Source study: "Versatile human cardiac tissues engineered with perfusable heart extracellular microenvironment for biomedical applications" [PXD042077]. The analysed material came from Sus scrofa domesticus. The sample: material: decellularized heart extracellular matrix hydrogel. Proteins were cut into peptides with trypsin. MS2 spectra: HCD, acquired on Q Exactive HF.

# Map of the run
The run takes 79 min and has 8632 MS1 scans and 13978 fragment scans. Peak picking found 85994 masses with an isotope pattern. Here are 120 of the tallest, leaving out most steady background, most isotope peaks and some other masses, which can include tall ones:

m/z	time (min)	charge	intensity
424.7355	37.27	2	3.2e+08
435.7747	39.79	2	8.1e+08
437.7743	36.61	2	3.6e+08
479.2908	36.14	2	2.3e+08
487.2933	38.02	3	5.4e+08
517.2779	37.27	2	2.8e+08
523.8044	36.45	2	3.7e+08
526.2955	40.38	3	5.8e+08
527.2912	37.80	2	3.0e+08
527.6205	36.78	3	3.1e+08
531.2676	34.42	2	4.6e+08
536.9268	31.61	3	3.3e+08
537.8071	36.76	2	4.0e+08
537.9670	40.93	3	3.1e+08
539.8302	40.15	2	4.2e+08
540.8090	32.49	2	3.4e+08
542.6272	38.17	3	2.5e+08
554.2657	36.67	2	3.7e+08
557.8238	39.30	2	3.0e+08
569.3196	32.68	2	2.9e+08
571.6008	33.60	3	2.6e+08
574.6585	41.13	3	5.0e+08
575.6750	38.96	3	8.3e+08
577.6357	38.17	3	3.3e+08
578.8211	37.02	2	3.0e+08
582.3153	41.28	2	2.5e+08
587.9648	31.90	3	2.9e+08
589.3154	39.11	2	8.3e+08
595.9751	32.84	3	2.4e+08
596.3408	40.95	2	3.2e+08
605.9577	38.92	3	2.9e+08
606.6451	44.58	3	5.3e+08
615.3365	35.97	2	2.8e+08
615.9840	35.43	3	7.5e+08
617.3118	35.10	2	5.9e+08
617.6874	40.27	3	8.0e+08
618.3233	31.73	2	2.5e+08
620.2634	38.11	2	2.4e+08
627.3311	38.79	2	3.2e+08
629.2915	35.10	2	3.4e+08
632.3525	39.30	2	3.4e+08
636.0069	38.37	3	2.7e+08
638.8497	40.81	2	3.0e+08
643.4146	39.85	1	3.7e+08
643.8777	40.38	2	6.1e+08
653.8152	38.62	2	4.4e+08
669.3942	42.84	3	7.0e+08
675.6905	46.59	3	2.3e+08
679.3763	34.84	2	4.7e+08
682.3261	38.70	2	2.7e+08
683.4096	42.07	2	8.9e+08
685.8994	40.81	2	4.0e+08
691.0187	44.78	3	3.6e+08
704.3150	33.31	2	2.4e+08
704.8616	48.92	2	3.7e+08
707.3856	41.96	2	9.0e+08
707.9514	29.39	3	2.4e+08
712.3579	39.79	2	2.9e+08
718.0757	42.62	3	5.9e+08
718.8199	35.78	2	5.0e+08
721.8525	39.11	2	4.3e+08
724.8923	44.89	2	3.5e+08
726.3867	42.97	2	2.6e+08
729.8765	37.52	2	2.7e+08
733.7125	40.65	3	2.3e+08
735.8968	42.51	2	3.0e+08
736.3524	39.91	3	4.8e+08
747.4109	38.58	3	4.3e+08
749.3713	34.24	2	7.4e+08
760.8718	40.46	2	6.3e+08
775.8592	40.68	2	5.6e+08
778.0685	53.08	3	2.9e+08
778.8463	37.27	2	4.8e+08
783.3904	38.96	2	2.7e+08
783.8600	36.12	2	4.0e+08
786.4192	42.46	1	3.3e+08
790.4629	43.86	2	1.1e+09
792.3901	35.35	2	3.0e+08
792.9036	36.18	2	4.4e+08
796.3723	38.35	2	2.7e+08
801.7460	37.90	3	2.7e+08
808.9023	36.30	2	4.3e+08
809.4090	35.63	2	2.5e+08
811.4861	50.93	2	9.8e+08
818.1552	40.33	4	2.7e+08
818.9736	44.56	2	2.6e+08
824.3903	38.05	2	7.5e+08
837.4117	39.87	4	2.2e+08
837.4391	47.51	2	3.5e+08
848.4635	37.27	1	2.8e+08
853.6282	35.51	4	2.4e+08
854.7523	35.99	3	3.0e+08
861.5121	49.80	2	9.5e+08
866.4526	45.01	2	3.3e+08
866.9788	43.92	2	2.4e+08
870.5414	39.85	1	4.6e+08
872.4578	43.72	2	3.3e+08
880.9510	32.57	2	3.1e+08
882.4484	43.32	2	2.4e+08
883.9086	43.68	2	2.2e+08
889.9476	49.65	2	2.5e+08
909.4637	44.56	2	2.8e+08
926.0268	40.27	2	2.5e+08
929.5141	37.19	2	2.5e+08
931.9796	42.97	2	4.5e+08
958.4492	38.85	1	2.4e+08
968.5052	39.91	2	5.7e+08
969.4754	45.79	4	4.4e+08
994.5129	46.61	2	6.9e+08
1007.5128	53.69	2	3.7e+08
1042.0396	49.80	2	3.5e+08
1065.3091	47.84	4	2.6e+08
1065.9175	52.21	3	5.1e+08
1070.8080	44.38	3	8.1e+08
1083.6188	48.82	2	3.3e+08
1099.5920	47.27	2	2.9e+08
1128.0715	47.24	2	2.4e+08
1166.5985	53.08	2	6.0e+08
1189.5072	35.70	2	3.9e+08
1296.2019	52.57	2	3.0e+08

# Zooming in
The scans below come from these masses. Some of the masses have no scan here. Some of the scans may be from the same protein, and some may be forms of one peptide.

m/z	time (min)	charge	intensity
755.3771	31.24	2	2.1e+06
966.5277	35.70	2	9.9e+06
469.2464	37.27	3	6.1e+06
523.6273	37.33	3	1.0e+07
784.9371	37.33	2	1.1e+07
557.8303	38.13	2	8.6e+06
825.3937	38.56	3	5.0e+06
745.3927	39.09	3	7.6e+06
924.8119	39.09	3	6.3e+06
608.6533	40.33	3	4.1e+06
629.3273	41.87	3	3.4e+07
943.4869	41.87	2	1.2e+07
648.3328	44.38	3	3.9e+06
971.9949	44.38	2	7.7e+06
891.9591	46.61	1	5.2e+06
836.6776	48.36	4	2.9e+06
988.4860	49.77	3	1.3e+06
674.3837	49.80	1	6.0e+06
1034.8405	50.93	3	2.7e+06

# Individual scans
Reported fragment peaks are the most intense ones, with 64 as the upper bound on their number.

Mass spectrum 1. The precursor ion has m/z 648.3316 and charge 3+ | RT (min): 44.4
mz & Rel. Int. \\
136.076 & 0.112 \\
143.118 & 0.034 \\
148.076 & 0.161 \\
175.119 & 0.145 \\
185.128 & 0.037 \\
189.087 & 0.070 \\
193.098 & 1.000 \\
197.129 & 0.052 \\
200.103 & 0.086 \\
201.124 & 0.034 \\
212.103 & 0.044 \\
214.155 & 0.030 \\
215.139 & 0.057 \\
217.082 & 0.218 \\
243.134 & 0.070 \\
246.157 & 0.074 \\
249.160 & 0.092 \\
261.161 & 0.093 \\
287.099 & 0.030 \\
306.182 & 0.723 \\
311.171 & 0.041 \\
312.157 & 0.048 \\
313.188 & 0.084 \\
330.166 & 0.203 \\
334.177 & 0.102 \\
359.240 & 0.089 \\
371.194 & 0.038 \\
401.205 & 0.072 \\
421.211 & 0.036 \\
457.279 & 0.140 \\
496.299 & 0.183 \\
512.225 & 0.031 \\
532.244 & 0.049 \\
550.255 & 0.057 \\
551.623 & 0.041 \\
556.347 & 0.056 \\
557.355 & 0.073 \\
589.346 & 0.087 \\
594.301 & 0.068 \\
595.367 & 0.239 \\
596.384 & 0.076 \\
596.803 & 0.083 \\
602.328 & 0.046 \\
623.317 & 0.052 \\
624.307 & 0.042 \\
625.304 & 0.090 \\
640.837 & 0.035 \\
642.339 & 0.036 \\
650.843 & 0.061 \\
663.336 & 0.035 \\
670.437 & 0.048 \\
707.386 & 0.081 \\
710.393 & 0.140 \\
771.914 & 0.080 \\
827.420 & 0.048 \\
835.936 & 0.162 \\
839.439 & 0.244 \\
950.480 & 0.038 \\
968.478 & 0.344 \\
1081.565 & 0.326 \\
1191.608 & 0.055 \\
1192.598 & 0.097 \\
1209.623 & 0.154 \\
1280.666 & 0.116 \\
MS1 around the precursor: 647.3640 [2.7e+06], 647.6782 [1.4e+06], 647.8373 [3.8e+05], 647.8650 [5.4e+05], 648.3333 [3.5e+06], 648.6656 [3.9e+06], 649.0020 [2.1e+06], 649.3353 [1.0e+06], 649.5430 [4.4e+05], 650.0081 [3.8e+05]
Candidates, best first:
* (cam)-YLSELAQLEEDVHLAR [40%]
From: Myomesin 2 (MYOM2, A0A8D1E6J6), if the peptide is right
Ion assignments:
193.098  a_1
306.182  a_2
968.478  y_8
1081.565  y_9
839.439  y_7
595.367  y_5
217.082  int SE
330.166  int LSE
496.299  y_4
1209.623  y_10
175.119  y_1
710.393  y_6
1280.666  y_11
136.076  Y immonium
334.177  b_2
1192.598  y_10-NH3
359.240  y_3
200.103  int AQ
313.188  int LAQ
596.803  y_10-NH3^2
246.157  y_2
401.205  int SELA
189.087  int SE-CO
243.134  int EL
550.255  b_4
215.139  int EL-CO
1191.608  y_10-H2O
532.244  b_4-H2O
312.157  int LSE-H2O
371.194  int QLE
950.480  y_8-H2O
185.128  int LA
421.211  b_3
642.339  prec-H2O^3
663.336  b_5
640.837  y_11^2
201.124  int LS

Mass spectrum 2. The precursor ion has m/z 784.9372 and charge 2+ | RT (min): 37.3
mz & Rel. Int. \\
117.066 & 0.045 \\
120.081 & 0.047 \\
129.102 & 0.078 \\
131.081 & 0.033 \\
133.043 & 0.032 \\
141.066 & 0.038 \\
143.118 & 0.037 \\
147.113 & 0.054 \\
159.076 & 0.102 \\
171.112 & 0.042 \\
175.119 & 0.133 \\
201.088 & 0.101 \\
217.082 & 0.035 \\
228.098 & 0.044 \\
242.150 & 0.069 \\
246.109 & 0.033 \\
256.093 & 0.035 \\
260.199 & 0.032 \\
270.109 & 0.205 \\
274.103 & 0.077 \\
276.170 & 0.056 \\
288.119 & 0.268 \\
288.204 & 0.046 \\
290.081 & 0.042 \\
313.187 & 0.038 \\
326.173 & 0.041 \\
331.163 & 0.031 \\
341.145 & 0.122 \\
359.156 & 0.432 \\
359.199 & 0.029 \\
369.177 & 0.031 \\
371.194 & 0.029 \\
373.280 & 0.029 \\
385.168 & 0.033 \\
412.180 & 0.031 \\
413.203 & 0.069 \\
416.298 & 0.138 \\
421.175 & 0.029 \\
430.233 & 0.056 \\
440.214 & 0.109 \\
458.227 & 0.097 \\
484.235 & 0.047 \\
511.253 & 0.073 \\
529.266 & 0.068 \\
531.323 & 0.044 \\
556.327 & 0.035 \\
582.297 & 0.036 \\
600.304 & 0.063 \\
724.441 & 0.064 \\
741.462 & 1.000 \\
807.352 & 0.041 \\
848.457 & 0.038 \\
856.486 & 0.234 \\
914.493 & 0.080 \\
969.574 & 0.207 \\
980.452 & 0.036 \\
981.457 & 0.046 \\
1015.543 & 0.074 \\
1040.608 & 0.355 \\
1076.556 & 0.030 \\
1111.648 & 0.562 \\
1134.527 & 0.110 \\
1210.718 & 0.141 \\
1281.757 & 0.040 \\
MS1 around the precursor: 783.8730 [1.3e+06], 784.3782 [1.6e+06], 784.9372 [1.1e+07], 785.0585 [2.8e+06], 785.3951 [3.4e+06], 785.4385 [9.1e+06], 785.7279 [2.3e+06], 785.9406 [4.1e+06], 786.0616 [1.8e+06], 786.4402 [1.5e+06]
Candidates, best first:
* ASEAVAALDPLDLKR [99%]
From: Myomesin 2 (MYOM2, A0A8D1E6J6)
Ion assignments:
741.462  y_6
1111.648  y_10
359.156  b_4
1040.608  y_9
288.119  b_3
856.486  y_7
969.574  y_8
270.109  b_3-H2O
1210.718  y_11
416.298  y_3
175.119  y_1
341.145  b_4-H2O
440.214  b_5-H2O
159.076  b_2
201.088  int EA
458.227  b_5
511.253  b_6-H2O
242.150  int AVA
529.266  b_6
724.441  y_6-NH3
600.304  b_7
430.233  a_5
531.323  y_4
171.112  int AV
326.173  int LDP
1281.757  y_12
313.187  int AVAA
141.066  b_2-H2O
143.118  int AV-CO
556.327  y_10^2
217.082  int SE
131.081  a_2
331.163  a_4
371.194  int EAVA

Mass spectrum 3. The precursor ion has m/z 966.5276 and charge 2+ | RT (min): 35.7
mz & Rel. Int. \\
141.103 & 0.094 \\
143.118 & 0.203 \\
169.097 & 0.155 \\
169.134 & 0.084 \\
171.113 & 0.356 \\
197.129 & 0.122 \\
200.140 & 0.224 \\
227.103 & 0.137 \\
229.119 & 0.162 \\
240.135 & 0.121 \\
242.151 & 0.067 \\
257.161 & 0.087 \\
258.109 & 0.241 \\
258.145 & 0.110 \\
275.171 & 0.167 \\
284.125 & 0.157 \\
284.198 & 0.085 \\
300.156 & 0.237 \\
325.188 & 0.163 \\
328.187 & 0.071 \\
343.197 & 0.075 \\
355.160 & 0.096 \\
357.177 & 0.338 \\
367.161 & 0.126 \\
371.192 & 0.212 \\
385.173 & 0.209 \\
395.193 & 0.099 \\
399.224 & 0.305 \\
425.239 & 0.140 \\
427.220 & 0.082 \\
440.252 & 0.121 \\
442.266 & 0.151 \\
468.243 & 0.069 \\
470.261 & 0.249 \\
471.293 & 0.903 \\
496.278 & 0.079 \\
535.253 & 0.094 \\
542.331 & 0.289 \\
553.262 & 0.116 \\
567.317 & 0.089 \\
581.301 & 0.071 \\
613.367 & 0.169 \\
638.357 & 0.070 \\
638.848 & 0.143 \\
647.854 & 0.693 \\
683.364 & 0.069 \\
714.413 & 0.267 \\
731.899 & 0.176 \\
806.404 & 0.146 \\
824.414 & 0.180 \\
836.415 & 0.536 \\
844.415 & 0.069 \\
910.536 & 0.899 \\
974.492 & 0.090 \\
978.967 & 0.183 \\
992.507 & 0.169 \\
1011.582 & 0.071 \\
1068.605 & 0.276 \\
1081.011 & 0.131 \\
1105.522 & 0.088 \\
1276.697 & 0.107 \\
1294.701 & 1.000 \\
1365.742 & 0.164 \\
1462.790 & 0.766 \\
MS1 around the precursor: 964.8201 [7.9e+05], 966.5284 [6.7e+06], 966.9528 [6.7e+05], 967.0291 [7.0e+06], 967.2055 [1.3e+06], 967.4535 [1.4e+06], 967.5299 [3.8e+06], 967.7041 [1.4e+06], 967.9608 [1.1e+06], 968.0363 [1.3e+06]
Candidates, best first:
* AVLDAPAPEGTPVTAAPVQK [99%]
From: Nascent polypeptide associated complex subunit alpha (A0A8D2C507)
Ion assignments:
1294.701  y_13
471.293  y_4
910.536  y_9
1462.790  y_15
647.854  y_13^2
171.113  b_2
399.224  b_4
542.331  y_5
1068.605  y_11
714.413  y_7
470.261  b_5
300.156  int LDA
385.173  int PEGT
143.118  a_2
731.899  y_15^2
613.367  y_6
275.171  y_2
1365.742  y_14
325.188  int PVQ
229.119  int LD
284.125  int DAP
169.097  int AP
442.266  a_5
638.848  y_13-H2O^2
227.103  int PE
197.129  int PV
440.252  int PVTAA
240.135  int APA
553.262  int PAPEGT
258.145  y_2-NH3
1276.697  y_13-H2O
395.193  int PAPE
355.160  int DAPA
141.103  int AP-CO
567.317  b_6
257.161  y_2-H2O
284.198  b_3
169.134  int PV-CO
343.197  int VTAA
1011.582  y_10
328.187  int VLD
638.357  b_7

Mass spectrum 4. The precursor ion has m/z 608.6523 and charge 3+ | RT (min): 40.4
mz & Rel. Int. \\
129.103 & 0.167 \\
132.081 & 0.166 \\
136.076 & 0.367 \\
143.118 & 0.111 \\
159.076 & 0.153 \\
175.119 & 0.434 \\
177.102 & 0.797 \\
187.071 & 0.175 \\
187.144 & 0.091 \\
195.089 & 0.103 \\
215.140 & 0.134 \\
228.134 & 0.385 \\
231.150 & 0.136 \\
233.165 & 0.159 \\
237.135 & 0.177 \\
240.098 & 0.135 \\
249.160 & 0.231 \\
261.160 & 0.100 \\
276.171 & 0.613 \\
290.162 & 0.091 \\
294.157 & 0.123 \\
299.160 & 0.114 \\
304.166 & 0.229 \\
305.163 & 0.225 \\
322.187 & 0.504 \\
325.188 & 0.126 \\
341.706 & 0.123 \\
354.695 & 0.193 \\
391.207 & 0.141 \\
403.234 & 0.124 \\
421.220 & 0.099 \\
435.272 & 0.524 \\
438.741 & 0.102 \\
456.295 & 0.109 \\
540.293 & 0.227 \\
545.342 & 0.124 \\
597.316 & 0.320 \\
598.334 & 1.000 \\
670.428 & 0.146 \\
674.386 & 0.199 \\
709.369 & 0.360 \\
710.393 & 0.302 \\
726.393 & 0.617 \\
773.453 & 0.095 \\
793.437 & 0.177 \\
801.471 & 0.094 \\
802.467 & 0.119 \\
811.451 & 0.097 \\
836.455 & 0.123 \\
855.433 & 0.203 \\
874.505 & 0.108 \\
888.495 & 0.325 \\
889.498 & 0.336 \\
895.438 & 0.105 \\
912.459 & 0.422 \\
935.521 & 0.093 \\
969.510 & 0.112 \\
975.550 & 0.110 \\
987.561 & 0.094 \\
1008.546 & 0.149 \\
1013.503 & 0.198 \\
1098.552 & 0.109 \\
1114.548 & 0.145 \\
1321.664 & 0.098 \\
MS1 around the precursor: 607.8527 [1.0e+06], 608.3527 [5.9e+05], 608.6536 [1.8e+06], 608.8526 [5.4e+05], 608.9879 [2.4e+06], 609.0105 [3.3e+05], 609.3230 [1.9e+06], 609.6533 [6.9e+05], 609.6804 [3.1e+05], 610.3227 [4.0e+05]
Candidates, best first:
* (cam)-FVVHGLTTGEQYIFR [70%]
From: Myomesin 2 (MYOM2, A0A8D1E6J6), if the peptide is right
Ion assignments:
598.334  y_4
177.102  a_1
726.393  y_5
276.171  a_2
435.272  y_3
322.187  y_2
175.119  y_1
912.459  y_7
136.076  Y immonium
709.369  y_5-NH3
597.316  b_5
710.393  b_6
304.166  b_2
540.293  b_4
305.163  y_2-NH3
855.433  y_6
1013.503  y_8
237.135  int VH
793.437  b_7-H2O
187.071  int GE
233.165  int IF-CO
159.076  int TG
1114.548  y_9
215.140  int LT
403.234  b_3
294.157  int VHG
299.160  b_5^2
969.510  b_9
1098.552  b_10
895.438  y_7-NH3
195.089  int HG
261.160  int IF
811.451  b_7
187.144  int LT-CO

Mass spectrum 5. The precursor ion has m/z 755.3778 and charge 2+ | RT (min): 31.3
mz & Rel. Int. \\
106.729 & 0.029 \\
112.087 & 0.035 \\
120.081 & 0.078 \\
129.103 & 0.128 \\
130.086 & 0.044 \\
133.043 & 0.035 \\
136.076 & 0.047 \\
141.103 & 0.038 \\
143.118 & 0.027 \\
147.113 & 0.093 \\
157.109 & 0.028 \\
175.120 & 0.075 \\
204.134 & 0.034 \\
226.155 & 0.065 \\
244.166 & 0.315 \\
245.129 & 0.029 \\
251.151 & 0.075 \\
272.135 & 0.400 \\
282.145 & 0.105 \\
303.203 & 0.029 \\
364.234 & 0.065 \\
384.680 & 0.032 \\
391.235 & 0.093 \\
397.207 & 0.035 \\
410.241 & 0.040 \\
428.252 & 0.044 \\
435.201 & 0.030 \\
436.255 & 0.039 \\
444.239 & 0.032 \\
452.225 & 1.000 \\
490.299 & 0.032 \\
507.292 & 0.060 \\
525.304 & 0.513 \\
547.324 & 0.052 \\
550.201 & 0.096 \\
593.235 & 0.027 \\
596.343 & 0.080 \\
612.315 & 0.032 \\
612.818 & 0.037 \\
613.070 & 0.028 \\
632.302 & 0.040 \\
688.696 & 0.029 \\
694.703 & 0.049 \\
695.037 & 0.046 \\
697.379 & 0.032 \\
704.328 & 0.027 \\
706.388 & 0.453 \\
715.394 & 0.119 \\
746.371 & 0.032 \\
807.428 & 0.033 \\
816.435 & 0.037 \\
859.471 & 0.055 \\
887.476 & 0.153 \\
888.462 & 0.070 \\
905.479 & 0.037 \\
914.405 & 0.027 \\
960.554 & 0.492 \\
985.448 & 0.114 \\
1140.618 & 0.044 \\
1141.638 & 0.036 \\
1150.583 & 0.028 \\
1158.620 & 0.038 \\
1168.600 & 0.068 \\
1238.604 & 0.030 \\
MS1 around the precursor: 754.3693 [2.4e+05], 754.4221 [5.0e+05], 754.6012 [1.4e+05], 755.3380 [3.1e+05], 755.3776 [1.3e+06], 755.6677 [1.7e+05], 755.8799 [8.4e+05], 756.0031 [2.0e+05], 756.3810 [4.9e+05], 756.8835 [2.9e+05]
Candidates, best first:
* RDPT(ph)PPAVAPPSPK [99%]
From: Nascent polypeptide associated complex subunit alpha (A0A8D2C507)
Ion assignments:
452.225  b_4-H3PO4
525.304  y_5
960.554  y_10
706.388  prec-H3PO4^2
272.135  b_2
244.166  y_2
887.476  b_9-H3PO4
129.103  y_1-H2O
985.448  b_9
282.145  int PPS
550.201  b_4
147.113  y_1
596.343  y_6
1168.600  b_12-H3PO4
226.155  y_2-H2O
507.292  y_5-H2O
130.086  y_1-NH3
428.252  y_4
410.241  y_4-H2O
436.255  int PPAVA
816.435  b_8-H3PO4
112.087  R-NH3 immonium
746.371  prec-H2O^2
444.239  b_9-H3PO4^2
1238.604  y_12
914.405  b_8

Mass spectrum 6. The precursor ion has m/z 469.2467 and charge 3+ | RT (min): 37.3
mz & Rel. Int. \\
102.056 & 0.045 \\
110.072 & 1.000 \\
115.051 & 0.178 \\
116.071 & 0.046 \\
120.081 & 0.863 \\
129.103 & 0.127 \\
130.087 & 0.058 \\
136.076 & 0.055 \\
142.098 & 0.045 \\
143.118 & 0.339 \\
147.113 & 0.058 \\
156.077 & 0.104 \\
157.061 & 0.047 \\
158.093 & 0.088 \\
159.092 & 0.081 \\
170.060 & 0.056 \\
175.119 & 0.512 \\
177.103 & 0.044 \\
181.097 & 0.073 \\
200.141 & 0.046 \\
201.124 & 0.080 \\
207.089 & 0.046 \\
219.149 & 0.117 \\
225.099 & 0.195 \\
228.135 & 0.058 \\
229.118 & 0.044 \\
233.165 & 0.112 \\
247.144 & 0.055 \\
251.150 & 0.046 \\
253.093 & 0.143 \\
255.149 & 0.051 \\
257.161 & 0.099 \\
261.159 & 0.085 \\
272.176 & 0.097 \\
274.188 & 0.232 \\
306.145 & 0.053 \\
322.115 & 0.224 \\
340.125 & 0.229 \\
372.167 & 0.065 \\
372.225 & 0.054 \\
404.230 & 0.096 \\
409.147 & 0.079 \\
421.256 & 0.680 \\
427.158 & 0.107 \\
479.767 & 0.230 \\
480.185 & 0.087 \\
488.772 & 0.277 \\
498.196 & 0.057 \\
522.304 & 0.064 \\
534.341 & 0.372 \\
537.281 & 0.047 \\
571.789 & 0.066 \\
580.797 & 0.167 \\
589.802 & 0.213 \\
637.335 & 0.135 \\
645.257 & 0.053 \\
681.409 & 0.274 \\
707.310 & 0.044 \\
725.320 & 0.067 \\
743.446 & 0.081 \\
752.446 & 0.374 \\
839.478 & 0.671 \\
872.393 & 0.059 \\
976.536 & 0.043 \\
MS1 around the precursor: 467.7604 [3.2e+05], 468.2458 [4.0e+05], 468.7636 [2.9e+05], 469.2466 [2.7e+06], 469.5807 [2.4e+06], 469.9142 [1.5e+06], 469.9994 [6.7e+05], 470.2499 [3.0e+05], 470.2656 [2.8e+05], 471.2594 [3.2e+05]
Candidates, best first:
* GGISDHSAFLFVR [99%]
From: Myomesin 2 (MYOM2, A0A8D1E6J6)
Ion assignments:
110.072  H immonium
120.081  F immonium
421.256  y_3
839.478  y_7
175.119  y_1
752.446  y_6
534.341  y_4
488.772  y_8^2
681.409  y_5
274.188  y_2
479.767  y_8-H2O^2
340.125  int SDH
322.115  int SDH-H2O
589.802  y_10^2
225.099  int HS
115.051  b_2
580.797  y_10-H2O^2
253.093  int DH
637.335  y_11-H2O^2
219.149  int FV-CO
233.165  int FL-CO
427.158  int SDHS
257.161  y_2-NH3
404.230  y_3-NH3
158.093  y_1-NH3
261.159  int FL
201.124  int IS
725.320  b_8
872.393  b_9
228.135  b_3
247.144  int FV
306.145  int SAF
537.281  y_9-H2O^2
207.089  int HS-H2O
200.141  a_3
707.310  b_8-H2O
976.536  y_8

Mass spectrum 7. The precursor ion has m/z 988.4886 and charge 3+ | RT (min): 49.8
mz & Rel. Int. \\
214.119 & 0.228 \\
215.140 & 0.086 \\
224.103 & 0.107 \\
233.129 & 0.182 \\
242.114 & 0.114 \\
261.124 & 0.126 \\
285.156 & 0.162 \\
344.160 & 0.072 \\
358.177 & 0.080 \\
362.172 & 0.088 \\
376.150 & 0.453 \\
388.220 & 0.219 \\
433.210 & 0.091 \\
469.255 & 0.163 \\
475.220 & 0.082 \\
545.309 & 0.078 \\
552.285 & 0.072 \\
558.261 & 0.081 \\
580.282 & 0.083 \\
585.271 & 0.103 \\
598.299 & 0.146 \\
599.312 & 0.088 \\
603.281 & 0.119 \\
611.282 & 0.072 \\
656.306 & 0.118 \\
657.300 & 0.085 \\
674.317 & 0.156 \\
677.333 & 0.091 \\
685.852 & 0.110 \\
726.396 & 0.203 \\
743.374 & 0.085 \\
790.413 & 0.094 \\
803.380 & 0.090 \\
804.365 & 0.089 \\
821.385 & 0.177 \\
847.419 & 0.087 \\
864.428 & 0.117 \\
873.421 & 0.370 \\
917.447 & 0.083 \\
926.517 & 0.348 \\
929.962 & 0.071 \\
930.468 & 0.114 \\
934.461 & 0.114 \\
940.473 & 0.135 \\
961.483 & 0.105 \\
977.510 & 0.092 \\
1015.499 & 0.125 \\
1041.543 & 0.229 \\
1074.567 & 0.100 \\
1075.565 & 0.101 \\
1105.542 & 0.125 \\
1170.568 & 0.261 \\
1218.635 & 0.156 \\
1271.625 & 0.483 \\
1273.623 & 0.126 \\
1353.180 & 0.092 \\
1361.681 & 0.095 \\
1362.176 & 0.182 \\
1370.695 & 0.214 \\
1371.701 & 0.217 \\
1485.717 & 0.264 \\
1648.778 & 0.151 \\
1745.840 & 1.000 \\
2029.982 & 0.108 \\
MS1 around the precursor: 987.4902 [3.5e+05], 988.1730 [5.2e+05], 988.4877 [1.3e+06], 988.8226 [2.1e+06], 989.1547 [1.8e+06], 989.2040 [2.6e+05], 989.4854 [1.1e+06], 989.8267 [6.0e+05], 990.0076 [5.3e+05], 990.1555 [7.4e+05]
Candidates, best first:
* (cam)-SPPYTAFLGNLPYDVTEDSIKEFFR [70%]
From: Eukaryotic translation initiation factor 4B (A0A8D1CXY2), if the peptide is right
Ion assignments:
1745.840  y_14
1271.625  y_10
376.150  int PYD
873.421  y_14^2
926.517  y_7
1485.717  y_12
1170.568  y_9
1041.543  y_8
214.119  a_2
1371.701  y_11 iso1
1370.695  y_11
726.396  y_5
1362.176  y_23^2 iso1
233.129  int PY-CO
821.385  b_7
469.255  y_3
285.156  int LGN
1218.635  b_11
674.317  b_6
1648.778  y_13
598.299  y_4
940.473  y_24^3
261.124  int PY
1015.499  y_17^2
1105.542  b_10
603.281  b_5
656.306  b_6-H2O
864.428  y_14-H2O^2
242.114  b_2
934.461  b_8
930.468  y_15^2 iso1
685.852  y_11^2
2029.982  y_17
224.103  b_2-H2O
585.271  b_5-H2O
1361.681  y_23^2
1353.180  y_23-NH3^2
677.333  y_11-NH3^2
433.210  int PYTA
803.380  b_7-H2O
362.172  int PYT
743.374  y_12^2
580.282  y_4-H2O
475.220  int PYDV
358.177  int PPY
552.285  int KEFF
344.160  int PYT-H2O
929.962  y_15^2

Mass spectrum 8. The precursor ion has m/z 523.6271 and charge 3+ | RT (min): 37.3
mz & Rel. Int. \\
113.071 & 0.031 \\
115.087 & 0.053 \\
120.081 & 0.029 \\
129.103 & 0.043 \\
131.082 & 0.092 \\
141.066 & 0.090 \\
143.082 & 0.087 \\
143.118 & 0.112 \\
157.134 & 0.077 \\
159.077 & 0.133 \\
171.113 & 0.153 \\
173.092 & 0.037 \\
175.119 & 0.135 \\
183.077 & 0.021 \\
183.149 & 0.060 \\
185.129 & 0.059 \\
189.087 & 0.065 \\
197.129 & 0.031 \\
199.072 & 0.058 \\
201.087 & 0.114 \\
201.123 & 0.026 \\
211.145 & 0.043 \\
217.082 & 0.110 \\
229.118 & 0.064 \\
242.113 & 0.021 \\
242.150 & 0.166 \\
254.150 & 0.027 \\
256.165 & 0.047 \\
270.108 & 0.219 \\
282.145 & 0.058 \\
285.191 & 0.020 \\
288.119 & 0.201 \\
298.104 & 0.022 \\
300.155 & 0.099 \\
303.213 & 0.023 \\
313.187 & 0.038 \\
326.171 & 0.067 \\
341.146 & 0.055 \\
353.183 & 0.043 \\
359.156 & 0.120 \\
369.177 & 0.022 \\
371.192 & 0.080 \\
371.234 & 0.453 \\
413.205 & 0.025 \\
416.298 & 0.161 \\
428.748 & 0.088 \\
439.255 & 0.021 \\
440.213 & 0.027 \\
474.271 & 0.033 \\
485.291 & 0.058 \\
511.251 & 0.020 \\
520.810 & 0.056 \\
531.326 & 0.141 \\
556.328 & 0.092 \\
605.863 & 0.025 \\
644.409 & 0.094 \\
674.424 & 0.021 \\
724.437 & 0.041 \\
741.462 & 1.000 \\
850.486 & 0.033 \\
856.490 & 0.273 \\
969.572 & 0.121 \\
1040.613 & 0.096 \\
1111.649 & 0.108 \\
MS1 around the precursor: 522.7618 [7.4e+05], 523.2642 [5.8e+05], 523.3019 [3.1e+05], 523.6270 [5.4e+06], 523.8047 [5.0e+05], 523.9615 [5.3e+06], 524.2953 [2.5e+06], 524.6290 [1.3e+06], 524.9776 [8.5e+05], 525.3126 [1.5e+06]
Same neutral mass as scan 2, at another charge and at about the same time. Shared peaks include scan 2's y_3, y_4, y_6, y_7, y_8, y_9, y_10 and y_10^2.
Candidates, best first:
* ASEAVAALDPLDLKR [99%]
From: Myomesin 2 (MYOM2, A0A8D1E6J6)
Ion assignments:
741.462  y_6
371.234  y_6^2
856.490  y_7
270.108  b_3-H2O
288.119  b_3
242.150  int AVA
416.298  y_3
171.113  int AV
531.326  y_4
175.119  y_1
159.077  b_2
969.572  y_8
359.156  b_4
201.087  int EA
143.118  int AV-CO
217.082  int SE
1111.649  y_10
300.155  int EAV
1040.613  y_9
644.409  y_5
131.082  a_2
556.328  y_10^2
141.066  b_2-H2O
428.748  y_7^2
143.082  int AA
371.192  int EAVA
157.134  int AL-CO
326.171  int LDP
189.087  int SE-CO
229.118  int LD
183.149  int PL-CO
185.129  int AL
282.145  int EAV-H2O
199.072  int SE-H2O
485.291  y_8^2
520.810  y_9^2
341.146  b_4-H2O
115.087  int AA-CO
256.165  int AAL
211.145  int PL
724.437  y_6-NH3
313.187  int AVAA
173.092  int EA-CO
440.213  b_5-H2O
201.123  int LD-CO
605.863  y_11^2
303.213  y_2
183.077  int EA-H2O
439.255  int LDPL
511.251  b_6-H2O

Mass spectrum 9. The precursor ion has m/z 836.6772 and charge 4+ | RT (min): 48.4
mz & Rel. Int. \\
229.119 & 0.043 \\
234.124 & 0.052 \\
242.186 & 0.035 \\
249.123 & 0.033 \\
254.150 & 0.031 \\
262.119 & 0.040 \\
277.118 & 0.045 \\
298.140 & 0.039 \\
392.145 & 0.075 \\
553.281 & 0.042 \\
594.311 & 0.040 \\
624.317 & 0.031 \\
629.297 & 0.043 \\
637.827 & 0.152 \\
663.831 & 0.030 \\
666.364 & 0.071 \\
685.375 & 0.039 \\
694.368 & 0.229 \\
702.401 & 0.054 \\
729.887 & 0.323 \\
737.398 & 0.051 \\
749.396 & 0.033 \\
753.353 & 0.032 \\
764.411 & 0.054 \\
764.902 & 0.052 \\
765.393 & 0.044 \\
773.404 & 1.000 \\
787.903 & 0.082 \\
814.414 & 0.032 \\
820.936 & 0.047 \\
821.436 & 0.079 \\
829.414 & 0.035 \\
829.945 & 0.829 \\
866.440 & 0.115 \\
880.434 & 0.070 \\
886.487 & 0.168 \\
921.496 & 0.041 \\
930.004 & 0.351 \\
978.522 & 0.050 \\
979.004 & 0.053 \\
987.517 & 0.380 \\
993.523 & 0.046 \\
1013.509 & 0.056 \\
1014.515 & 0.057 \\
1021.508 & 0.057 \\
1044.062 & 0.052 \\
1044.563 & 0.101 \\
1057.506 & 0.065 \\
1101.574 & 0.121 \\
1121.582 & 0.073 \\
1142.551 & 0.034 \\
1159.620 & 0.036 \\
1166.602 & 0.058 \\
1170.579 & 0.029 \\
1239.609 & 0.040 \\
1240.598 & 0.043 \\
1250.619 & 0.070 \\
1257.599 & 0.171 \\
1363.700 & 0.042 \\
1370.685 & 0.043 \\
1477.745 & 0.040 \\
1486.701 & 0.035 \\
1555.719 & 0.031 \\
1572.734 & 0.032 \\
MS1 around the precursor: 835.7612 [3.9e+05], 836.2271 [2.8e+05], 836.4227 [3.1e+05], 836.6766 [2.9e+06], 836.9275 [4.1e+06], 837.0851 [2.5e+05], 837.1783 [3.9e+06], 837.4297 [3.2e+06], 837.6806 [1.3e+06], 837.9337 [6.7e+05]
Candidates, best first:
* LKGFGYAEFEDLDSLLSALSLNEESLGNRR [99%]
From: Eukaryotic translation initiation factor 4B (A0A8D1CXY2)
Ion assignments:
773.404  y_14^2
829.945  y_15^2
987.517  y_18^2
930.004  y_17^2
729.887  y_13^2
694.368  y_12^2
886.487  y_16^2
637.827  y_11^2
1101.574  y_20^2
866.440  b_8
1044.563  y_19^2 iso1
821.436  y_15-NH3^2
392.145  int FED
666.364  b_6
1057.506  y_9-NH3
1014.515  b_9 iso1
1013.509  b_9
702.401  y_6
979.004  y_18-NH3^2
1044.062  y_19^2
737.398  b_7
820.936  y_15-H2O^2
277.118  int EF
629.297  b_11^2
229.119  int DL
921.496  y_17-NH3^2
262.119  int GFG
594.311  y_10^2
685.375  y_6-NH3
242.186  b_2
1142.551  b_10
249.123  int EF-CO
1572.734  b_14
814.414  y_7-NH3
1170.579  y_10-NH3
Looks chimeric with: VPNLEQLMQLEFGR (2+, m/z 837.44): y_6 749.396, y_7 880.434, y_8 993.523, y_9 1121.582, y_10 1250.619, y_11 1363.700, y_12 1477.745

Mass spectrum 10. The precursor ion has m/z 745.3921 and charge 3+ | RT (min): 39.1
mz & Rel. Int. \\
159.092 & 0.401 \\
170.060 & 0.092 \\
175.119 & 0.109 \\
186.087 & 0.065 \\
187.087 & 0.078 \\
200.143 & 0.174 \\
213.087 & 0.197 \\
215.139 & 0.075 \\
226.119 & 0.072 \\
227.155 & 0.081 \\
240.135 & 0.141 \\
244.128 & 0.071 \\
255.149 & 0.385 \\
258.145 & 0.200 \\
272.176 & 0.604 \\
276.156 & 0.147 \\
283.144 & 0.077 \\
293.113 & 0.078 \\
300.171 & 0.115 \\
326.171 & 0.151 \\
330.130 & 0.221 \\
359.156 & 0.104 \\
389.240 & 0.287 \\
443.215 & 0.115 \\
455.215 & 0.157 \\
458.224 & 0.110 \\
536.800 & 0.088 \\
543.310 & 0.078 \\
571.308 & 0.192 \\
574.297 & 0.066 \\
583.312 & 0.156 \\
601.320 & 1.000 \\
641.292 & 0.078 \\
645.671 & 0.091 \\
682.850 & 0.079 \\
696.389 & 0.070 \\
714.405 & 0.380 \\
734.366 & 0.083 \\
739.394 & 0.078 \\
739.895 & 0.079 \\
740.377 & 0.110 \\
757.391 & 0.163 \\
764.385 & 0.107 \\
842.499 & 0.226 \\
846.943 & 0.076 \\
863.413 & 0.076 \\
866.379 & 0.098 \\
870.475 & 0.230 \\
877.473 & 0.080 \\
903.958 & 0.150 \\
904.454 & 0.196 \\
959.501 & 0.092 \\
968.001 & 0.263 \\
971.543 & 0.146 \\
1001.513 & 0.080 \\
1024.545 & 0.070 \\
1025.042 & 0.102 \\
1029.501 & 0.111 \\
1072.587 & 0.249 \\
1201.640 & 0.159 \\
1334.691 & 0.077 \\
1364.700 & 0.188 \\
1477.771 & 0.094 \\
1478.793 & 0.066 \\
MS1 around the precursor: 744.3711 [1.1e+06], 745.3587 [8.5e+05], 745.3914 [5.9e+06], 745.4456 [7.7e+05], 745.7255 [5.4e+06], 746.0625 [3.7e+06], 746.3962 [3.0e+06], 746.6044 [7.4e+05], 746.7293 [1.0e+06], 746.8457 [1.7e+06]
Candidates, best first:
* WLKDDVLYETEKLPDLEK [99%]
From: Myomesin 2 (MYOM2, A0A8D1E6J6)
Ion assignments:
601.320  y_5
272.176  a_2
159.092  W immonium
714.405  y_6
389.240  y_3
968.001  y_16^2
1072.587  y_9
870.475  b_7
842.499  y_7
330.130  int DDV
258.145  y_2-H2O
213.087  int PD
904.454  y_15^2 iso1
1364.700  y_11
757.391  b_6
1201.640  y_10
455.215  int PDLE
583.312  y_5-H2O
326.171  int LPD
903.958  y_15^2
276.156  y_2
971.543  y_8
300.171  b_2
443.215  int DDVL
458.224  int KDDV
359.156  int KDD
1025.042  y_17^2 iso1
1477.771  y_12
959.501  y_16-NH3^2
645.671  y_16^3
536.800  y_9^2
739.895  y_12^2 iso1
682.850  y_11^2
293.113  int YE
739.394  y_12^2
641.292  b_5-NH3
244.128  y_4-NH3^2
1024.545  y_17^2
696.389  y_6-H2O

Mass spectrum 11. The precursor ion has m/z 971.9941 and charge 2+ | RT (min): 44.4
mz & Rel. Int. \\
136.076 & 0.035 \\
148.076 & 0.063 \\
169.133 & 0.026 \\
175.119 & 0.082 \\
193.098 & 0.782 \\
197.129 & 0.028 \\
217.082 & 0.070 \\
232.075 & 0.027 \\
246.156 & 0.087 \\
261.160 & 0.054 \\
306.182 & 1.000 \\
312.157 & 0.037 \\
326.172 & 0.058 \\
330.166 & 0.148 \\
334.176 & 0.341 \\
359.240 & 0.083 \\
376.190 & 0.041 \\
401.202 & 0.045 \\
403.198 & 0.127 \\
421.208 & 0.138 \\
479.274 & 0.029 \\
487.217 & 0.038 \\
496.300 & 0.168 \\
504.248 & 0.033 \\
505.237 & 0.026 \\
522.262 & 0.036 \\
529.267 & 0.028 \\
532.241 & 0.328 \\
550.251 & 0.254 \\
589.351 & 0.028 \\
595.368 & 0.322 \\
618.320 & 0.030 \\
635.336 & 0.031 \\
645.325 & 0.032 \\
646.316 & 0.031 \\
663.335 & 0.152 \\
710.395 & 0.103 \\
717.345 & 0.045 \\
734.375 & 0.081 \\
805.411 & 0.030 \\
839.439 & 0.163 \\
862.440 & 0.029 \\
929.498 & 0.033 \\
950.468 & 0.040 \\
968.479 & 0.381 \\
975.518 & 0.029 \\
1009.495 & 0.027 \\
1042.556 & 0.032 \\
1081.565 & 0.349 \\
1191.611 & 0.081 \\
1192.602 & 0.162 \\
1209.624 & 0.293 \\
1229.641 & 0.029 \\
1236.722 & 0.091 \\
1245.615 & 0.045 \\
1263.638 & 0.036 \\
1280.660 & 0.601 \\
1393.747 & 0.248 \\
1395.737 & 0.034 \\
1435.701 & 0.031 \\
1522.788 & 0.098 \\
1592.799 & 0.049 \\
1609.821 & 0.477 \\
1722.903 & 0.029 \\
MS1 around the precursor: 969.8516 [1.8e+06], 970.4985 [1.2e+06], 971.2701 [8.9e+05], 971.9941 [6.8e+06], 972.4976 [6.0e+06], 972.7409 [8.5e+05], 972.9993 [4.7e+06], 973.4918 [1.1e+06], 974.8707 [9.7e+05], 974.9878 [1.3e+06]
Candidates, best first:
* (cam)-YLSELAQLEEDVHLAR [75%]
From: Myomesin 2 (MYOM2, A0A8D1E6J6), if the peptide is right
Ion assignments:
306.182  a_2
193.098  a_1
1280.660  y_11
1609.821  y_14
968.479  y_8
1081.565  y_9
334.176  b_2
532.241  b_4-H2O
595.368  y_5
1209.624  y_10
550.251  b_4
1393.747  y_12
496.300  y_4
839.439  y_7
1192.602  y_10-NH3
663.335  b_5
330.166  int LSE
421.208  b_3
403.198  b_3-H2O
710.395  y_6
1522.788  y_13
246.156  y_2
359.240  y_3
175.119  y_1
1191.611  y_10-H2O
734.375  b_6
217.082  int SE
1592.799  y_14-NH3
401.202  int SELA
950.468  y_8-H2O
312.157  int LSE-H2O
1263.638  y_11-NH3
136.076  Y immonium
645.325  b_5-H2O
635.336  a_5
805.411  y_14^2
1722.903  y_15
479.274  y_4-NH3
975.518  b_8

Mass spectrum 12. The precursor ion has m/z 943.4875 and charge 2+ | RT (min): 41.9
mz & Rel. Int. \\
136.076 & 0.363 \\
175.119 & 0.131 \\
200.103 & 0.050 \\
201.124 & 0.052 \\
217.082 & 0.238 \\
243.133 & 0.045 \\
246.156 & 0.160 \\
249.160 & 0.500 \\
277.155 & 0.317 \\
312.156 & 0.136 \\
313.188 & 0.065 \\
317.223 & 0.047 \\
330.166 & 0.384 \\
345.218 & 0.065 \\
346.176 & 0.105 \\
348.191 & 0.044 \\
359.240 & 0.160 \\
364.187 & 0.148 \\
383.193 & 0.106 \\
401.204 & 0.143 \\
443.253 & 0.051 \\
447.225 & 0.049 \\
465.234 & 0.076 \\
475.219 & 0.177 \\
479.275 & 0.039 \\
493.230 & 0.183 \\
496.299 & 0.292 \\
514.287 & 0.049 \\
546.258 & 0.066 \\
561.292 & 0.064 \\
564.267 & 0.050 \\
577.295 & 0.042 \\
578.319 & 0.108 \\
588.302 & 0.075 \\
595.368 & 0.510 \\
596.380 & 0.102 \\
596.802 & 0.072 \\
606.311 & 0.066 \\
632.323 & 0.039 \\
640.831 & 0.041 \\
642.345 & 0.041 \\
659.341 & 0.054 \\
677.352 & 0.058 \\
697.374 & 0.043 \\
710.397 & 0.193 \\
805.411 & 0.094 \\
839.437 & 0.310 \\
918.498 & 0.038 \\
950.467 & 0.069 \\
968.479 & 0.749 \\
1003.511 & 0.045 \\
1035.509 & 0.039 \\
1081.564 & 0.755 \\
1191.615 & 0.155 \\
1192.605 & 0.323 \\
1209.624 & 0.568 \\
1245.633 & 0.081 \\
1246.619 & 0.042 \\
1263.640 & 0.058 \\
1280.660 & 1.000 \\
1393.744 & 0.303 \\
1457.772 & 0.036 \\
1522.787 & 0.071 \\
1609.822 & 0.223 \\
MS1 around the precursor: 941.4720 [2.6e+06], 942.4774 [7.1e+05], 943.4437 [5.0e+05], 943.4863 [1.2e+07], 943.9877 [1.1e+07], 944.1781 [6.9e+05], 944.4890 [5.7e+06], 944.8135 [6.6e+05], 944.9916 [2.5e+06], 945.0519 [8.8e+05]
Candidates, best first:
* YLSELAQLEEDVHLAR [99%]
From: Myomesin 2 (MYOM2, A0A8D1E6J6)
Ion assignments:
1280.660  y_11
1081.564  y_9
968.479  y_8
1209.624  y_10
595.368  y_5
249.160  a_2
330.166  int LSE
136.076  Y immonium
1192.605  y_10-NH3
277.155  b_2
839.437  y_7
1393.744  y_12
496.299  y_4
217.082  int SE
1609.822  y_14
710.397  y_6
493.230  b_4
475.219  b_4-H2O
246.156  y_2
359.240  y_3
1191.615  y_10-H2O
364.187  b_3
401.204  int SELA
312.156  int LSE-H2O
175.119  y_1
578.319  a_5
346.176  b_3-H2O
805.411  b_7
465.234  a_4
588.302  b_5-H2O
596.802  y_10-NH3^2
1522.787  y_13
950.467  y_8-H2O
606.311  b_5
313.188  int LAQ
1263.640  y_11-NH3
677.352  b_6
659.341  b_6-H2O
201.124  int LS
443.253  int LSEL
200.103  int AQ
243.133  int EL
697.374  y_12^2
640.831  y_11^2
479.275  y_4-NH3
632.323  y_11-NH3^2
918.498  b_8

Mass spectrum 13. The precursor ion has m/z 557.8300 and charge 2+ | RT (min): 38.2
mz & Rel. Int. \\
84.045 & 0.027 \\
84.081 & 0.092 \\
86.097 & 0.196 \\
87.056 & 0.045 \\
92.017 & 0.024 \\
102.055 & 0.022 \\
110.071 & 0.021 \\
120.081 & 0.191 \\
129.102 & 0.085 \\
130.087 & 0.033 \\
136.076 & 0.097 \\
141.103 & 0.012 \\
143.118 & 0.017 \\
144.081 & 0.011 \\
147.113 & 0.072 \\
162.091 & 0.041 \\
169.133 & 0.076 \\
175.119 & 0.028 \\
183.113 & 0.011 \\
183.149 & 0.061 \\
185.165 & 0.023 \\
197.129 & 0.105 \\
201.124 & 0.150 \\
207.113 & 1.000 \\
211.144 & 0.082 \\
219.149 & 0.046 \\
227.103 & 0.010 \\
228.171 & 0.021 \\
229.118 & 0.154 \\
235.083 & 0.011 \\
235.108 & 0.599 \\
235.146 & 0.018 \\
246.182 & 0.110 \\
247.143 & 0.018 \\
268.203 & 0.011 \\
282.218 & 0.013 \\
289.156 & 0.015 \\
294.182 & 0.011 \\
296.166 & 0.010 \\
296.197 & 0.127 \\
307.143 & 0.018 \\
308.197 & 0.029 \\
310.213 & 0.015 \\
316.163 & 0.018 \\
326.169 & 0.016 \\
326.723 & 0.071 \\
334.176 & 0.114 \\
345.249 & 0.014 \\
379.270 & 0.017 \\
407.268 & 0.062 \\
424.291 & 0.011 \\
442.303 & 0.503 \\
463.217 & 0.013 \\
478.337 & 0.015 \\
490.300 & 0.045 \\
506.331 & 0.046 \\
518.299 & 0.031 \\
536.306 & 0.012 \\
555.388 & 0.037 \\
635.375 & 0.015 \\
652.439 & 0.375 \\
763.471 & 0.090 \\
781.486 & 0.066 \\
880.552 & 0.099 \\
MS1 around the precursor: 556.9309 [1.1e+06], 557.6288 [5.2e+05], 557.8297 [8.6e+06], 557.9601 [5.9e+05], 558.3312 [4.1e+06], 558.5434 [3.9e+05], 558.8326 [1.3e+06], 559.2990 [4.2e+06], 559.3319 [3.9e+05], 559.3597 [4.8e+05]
Candidates, best first:
* SFVEPLPVVK [99%]
From: Nascent polypeptide associated complex subunit alpha (A0A8D2C507)
Ion assignments:
207.113  a_2
235.108  b_2
442.303  y_4
652.439  y_6
86.097  L/I immonium
120.081  F immonium
229.118  int VE
201.124  int VE-CO
296.197  int PVV
334.176  b_3
246.182  y_2
197.129  int PV
880.552  y_8
84.081  K-NH3 immonium
763.471  y_7-H2O
129.102  y_1-H2O
211.144  int PL
169.133  int PV-CO
147.113  y_1
326.723  y_6^2
781.486  y_7
407.268  int PLPV
183.149  int PL-CO
219.149  int FV-CO
506.331  int PLPVV
555.388  y_5
130.087  y_1-NH3
308.197  int PLP
84.045  E-H2O immonium
102.055  E immonium
228.171  y_2-H2O
316.163  b_3-H2O
247.143  int FV
326.169  int VEP
310.213  int LPV
345.249  y_3
463.217  b_4
424.291  y_4-H2O
227.103  int EP

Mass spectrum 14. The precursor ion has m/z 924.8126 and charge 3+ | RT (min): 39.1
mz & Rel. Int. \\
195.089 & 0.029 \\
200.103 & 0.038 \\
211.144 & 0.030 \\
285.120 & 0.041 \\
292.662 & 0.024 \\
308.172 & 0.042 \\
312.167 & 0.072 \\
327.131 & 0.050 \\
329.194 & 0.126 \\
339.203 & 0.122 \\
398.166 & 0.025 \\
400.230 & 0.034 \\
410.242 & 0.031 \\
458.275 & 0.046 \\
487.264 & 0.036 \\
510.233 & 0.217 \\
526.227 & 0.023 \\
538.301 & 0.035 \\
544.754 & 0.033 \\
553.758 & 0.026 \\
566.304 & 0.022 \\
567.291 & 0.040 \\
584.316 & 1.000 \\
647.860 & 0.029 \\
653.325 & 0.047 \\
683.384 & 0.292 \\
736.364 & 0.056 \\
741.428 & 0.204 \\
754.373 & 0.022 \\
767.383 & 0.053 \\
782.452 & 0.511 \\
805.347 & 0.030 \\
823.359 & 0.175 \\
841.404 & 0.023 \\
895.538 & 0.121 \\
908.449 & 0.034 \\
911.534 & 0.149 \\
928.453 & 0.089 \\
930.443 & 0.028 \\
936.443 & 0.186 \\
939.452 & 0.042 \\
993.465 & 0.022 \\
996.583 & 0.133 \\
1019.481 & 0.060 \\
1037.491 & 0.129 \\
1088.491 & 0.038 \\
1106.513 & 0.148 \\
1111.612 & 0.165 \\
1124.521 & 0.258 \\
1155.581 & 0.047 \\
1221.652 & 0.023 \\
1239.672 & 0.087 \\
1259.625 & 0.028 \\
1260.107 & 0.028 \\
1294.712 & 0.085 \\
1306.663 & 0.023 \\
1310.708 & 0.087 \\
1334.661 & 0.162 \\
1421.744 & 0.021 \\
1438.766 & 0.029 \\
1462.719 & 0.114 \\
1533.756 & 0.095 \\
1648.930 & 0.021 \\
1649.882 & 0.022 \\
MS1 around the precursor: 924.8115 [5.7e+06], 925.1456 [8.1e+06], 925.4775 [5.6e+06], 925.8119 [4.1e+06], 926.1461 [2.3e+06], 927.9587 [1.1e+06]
Candidates, best first:
* HGLSDPSEITSPIQAQDTIVVPSAPGR [99%]
From: Myomesin 2 (MYOM2, A0A8D1E6J6)
Ion assignments:
584.316  y_6
782.452  y_8
683.384  y_7
1124.521  b_11
510.233  b_5
936.443  b_9
823.359  b_8
1111.612  y_11
1334.661  b_13
1106.513  b_11-H2O
996.583  y_10
1037.491  b_10
329.194  y_3
339.203  int PIQ
895.538  y_9
1462.719  b_14
1533.756  b_15
1310.708  y_13
1239.672  y_12
312.167  y_3-NH3
1019.481  b_10-H2O
767.383  b_15^2
653.325  int PIQAQD
939.452  b_18^2
308.172  b_3
567.291  y_6-NH3
200.103  int QA
487.264  y_5
538.301  int PIQAQ
908.449  a_9
400.230  y_4
410.242  int PIQA
211.144  int PI
805.347  b_8-H2O
195.089  b_2
1438.766  y_14
930.443  b_18-H2O^2
553.758  b_11-H2O^2
292.662  y_6^2
1221.652  y_12-H2O
1306.663  a_13
566.304  y_6-H2O
1421.744  y_14-NH3

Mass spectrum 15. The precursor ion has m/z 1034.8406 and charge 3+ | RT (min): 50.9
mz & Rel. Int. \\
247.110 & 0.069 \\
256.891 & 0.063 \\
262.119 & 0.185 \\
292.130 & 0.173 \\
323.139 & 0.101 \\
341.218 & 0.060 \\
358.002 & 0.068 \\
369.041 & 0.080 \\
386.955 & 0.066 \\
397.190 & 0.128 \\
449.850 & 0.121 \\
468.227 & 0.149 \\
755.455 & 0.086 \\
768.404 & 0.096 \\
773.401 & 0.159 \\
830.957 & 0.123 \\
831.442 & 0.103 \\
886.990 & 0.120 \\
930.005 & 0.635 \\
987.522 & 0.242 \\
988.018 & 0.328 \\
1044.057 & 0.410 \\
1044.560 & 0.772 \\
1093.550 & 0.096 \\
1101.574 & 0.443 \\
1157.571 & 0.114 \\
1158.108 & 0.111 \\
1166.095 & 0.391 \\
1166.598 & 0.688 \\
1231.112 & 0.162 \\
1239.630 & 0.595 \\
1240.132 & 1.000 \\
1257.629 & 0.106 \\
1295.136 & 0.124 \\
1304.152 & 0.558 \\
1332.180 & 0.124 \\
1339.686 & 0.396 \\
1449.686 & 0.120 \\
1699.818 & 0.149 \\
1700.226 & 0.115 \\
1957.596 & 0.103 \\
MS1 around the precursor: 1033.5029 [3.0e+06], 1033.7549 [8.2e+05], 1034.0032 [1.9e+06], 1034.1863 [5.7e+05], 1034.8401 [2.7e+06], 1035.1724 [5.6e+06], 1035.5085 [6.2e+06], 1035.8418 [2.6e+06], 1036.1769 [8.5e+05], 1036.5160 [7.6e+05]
Against scan 9, this peptide measures about 241.18 Da lighter. Shared peaks include that scan's y_14^2, y_17^2, y_18^2, y_19^2 and y_20^2.
Candidates, best first:
* GFGYAEFEDLDSLLSALSLNEESLGNRR [90%]
From: Eukaryotic translation initiation factor 4B (A0A8D1CXY2)
Ion assignments:
1240.132  y_22^2 iso1
1044.560  y_19^2 iso1
1166.598  y_21^2 iso1
930.005  y_17^2
1239.630  y_22^2
1304.152  y_23^2
1101.574  y_20^2
1044.057  y_19^2
1339.686  y_24^2
1166.095  y_21^2
988.018  y_18^2 iso1
987.522  y_18^2
262.119  b_3
292.130  int GYA
1231.112  y_22-NH3^2
773.401  y_14^2
1295.136  y_23-H2O^2
1157.571  y_21-NH3^2
1257.629  y_11-NH3
831.442  y_7

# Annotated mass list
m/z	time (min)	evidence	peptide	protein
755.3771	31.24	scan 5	RDPT(ph)PPAVAPPSPK	Nascent polypeptide associated complex subunit alpha (A0A8D2C507)
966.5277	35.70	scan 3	AVLDAPAPEGTPVTAAPVQK	Nascent polypeptide associated complex subunit alpha (A0A8D2C507)
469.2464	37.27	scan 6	GGISDHSAFLFVR	MYOM2
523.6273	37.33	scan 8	ASEAVAALDPLDLKR	MYOM2
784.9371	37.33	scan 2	ASEAVAALDPLDLKR	MYOM2
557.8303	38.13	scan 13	SFVEPLPVVK	Nascent polypeptide associated complex subunit alpha (A0A8D2C507)
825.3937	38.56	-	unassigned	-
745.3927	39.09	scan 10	WLKDDVLYETEKLPDLEK	MYOM2
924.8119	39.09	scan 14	HGLSDPSEITSPIQAQDTIVVPSAPGR	MYOM2
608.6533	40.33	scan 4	(cam)-FVVHGLTTGEQYIFR (uncertain)	MYOM2, if the peptide is right
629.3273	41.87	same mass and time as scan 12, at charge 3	YLSELAQLEEDVHLAR	MYOM2
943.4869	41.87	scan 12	YLSELAQLEEDVHLAR	MYOM2
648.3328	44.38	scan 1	(cam)-YLSELAQLEEDVHLAR (only a guess)	MYOM2, if the peptide is right
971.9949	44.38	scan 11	(cam)-YLSELAQLEEDVHLAR (uncertain)	MYOM2, if the peptide is right
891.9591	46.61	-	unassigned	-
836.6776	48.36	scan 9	LKGFGYAEFEDLDSLLSALSLNEESLGNRR	Eukaryotic translation initiation factor 4B (A0A8D1CXY2)
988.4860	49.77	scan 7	(cam)-SPPYTAFLGNLPYDVTEDSIKEFFR (uncertain)	Eukaryotic translation initiation factor 4B (A0A8D1CXY2), if the peptide is right
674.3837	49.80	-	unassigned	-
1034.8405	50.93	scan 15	GFGYAEFEDLDSLLSALSLNEESLGNRR	Eukaryotic translation initiation factor 4B (A0A8D1CXY2)

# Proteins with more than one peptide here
- Scans 2, 6, 8, 10, 12 and 14: 5 peptides of Myomesin 2 (MYOM2, A0A8D1E6J6). These scans cover residues 118-133, 383-395, 493-507, 613-639 and 1185-1202 of its 1484 residues. Scans 1, 4 and 11 may belong here too.
- Scans 3, 5 and 13: 3 peptides of Nascent polypeptide associated complex subunit alpha (A0A8D2C507). These scans cover residues 558-567, 988-1001 and 1546-1565 of its 1953 residues.
- Scans 9 and 15: 2 peptides of Eukaryotic translation initiation factor 4B (A0A8D1CXY2). These scans cover residues 136-165 of its 616 residues. Scan 7 may belong here too.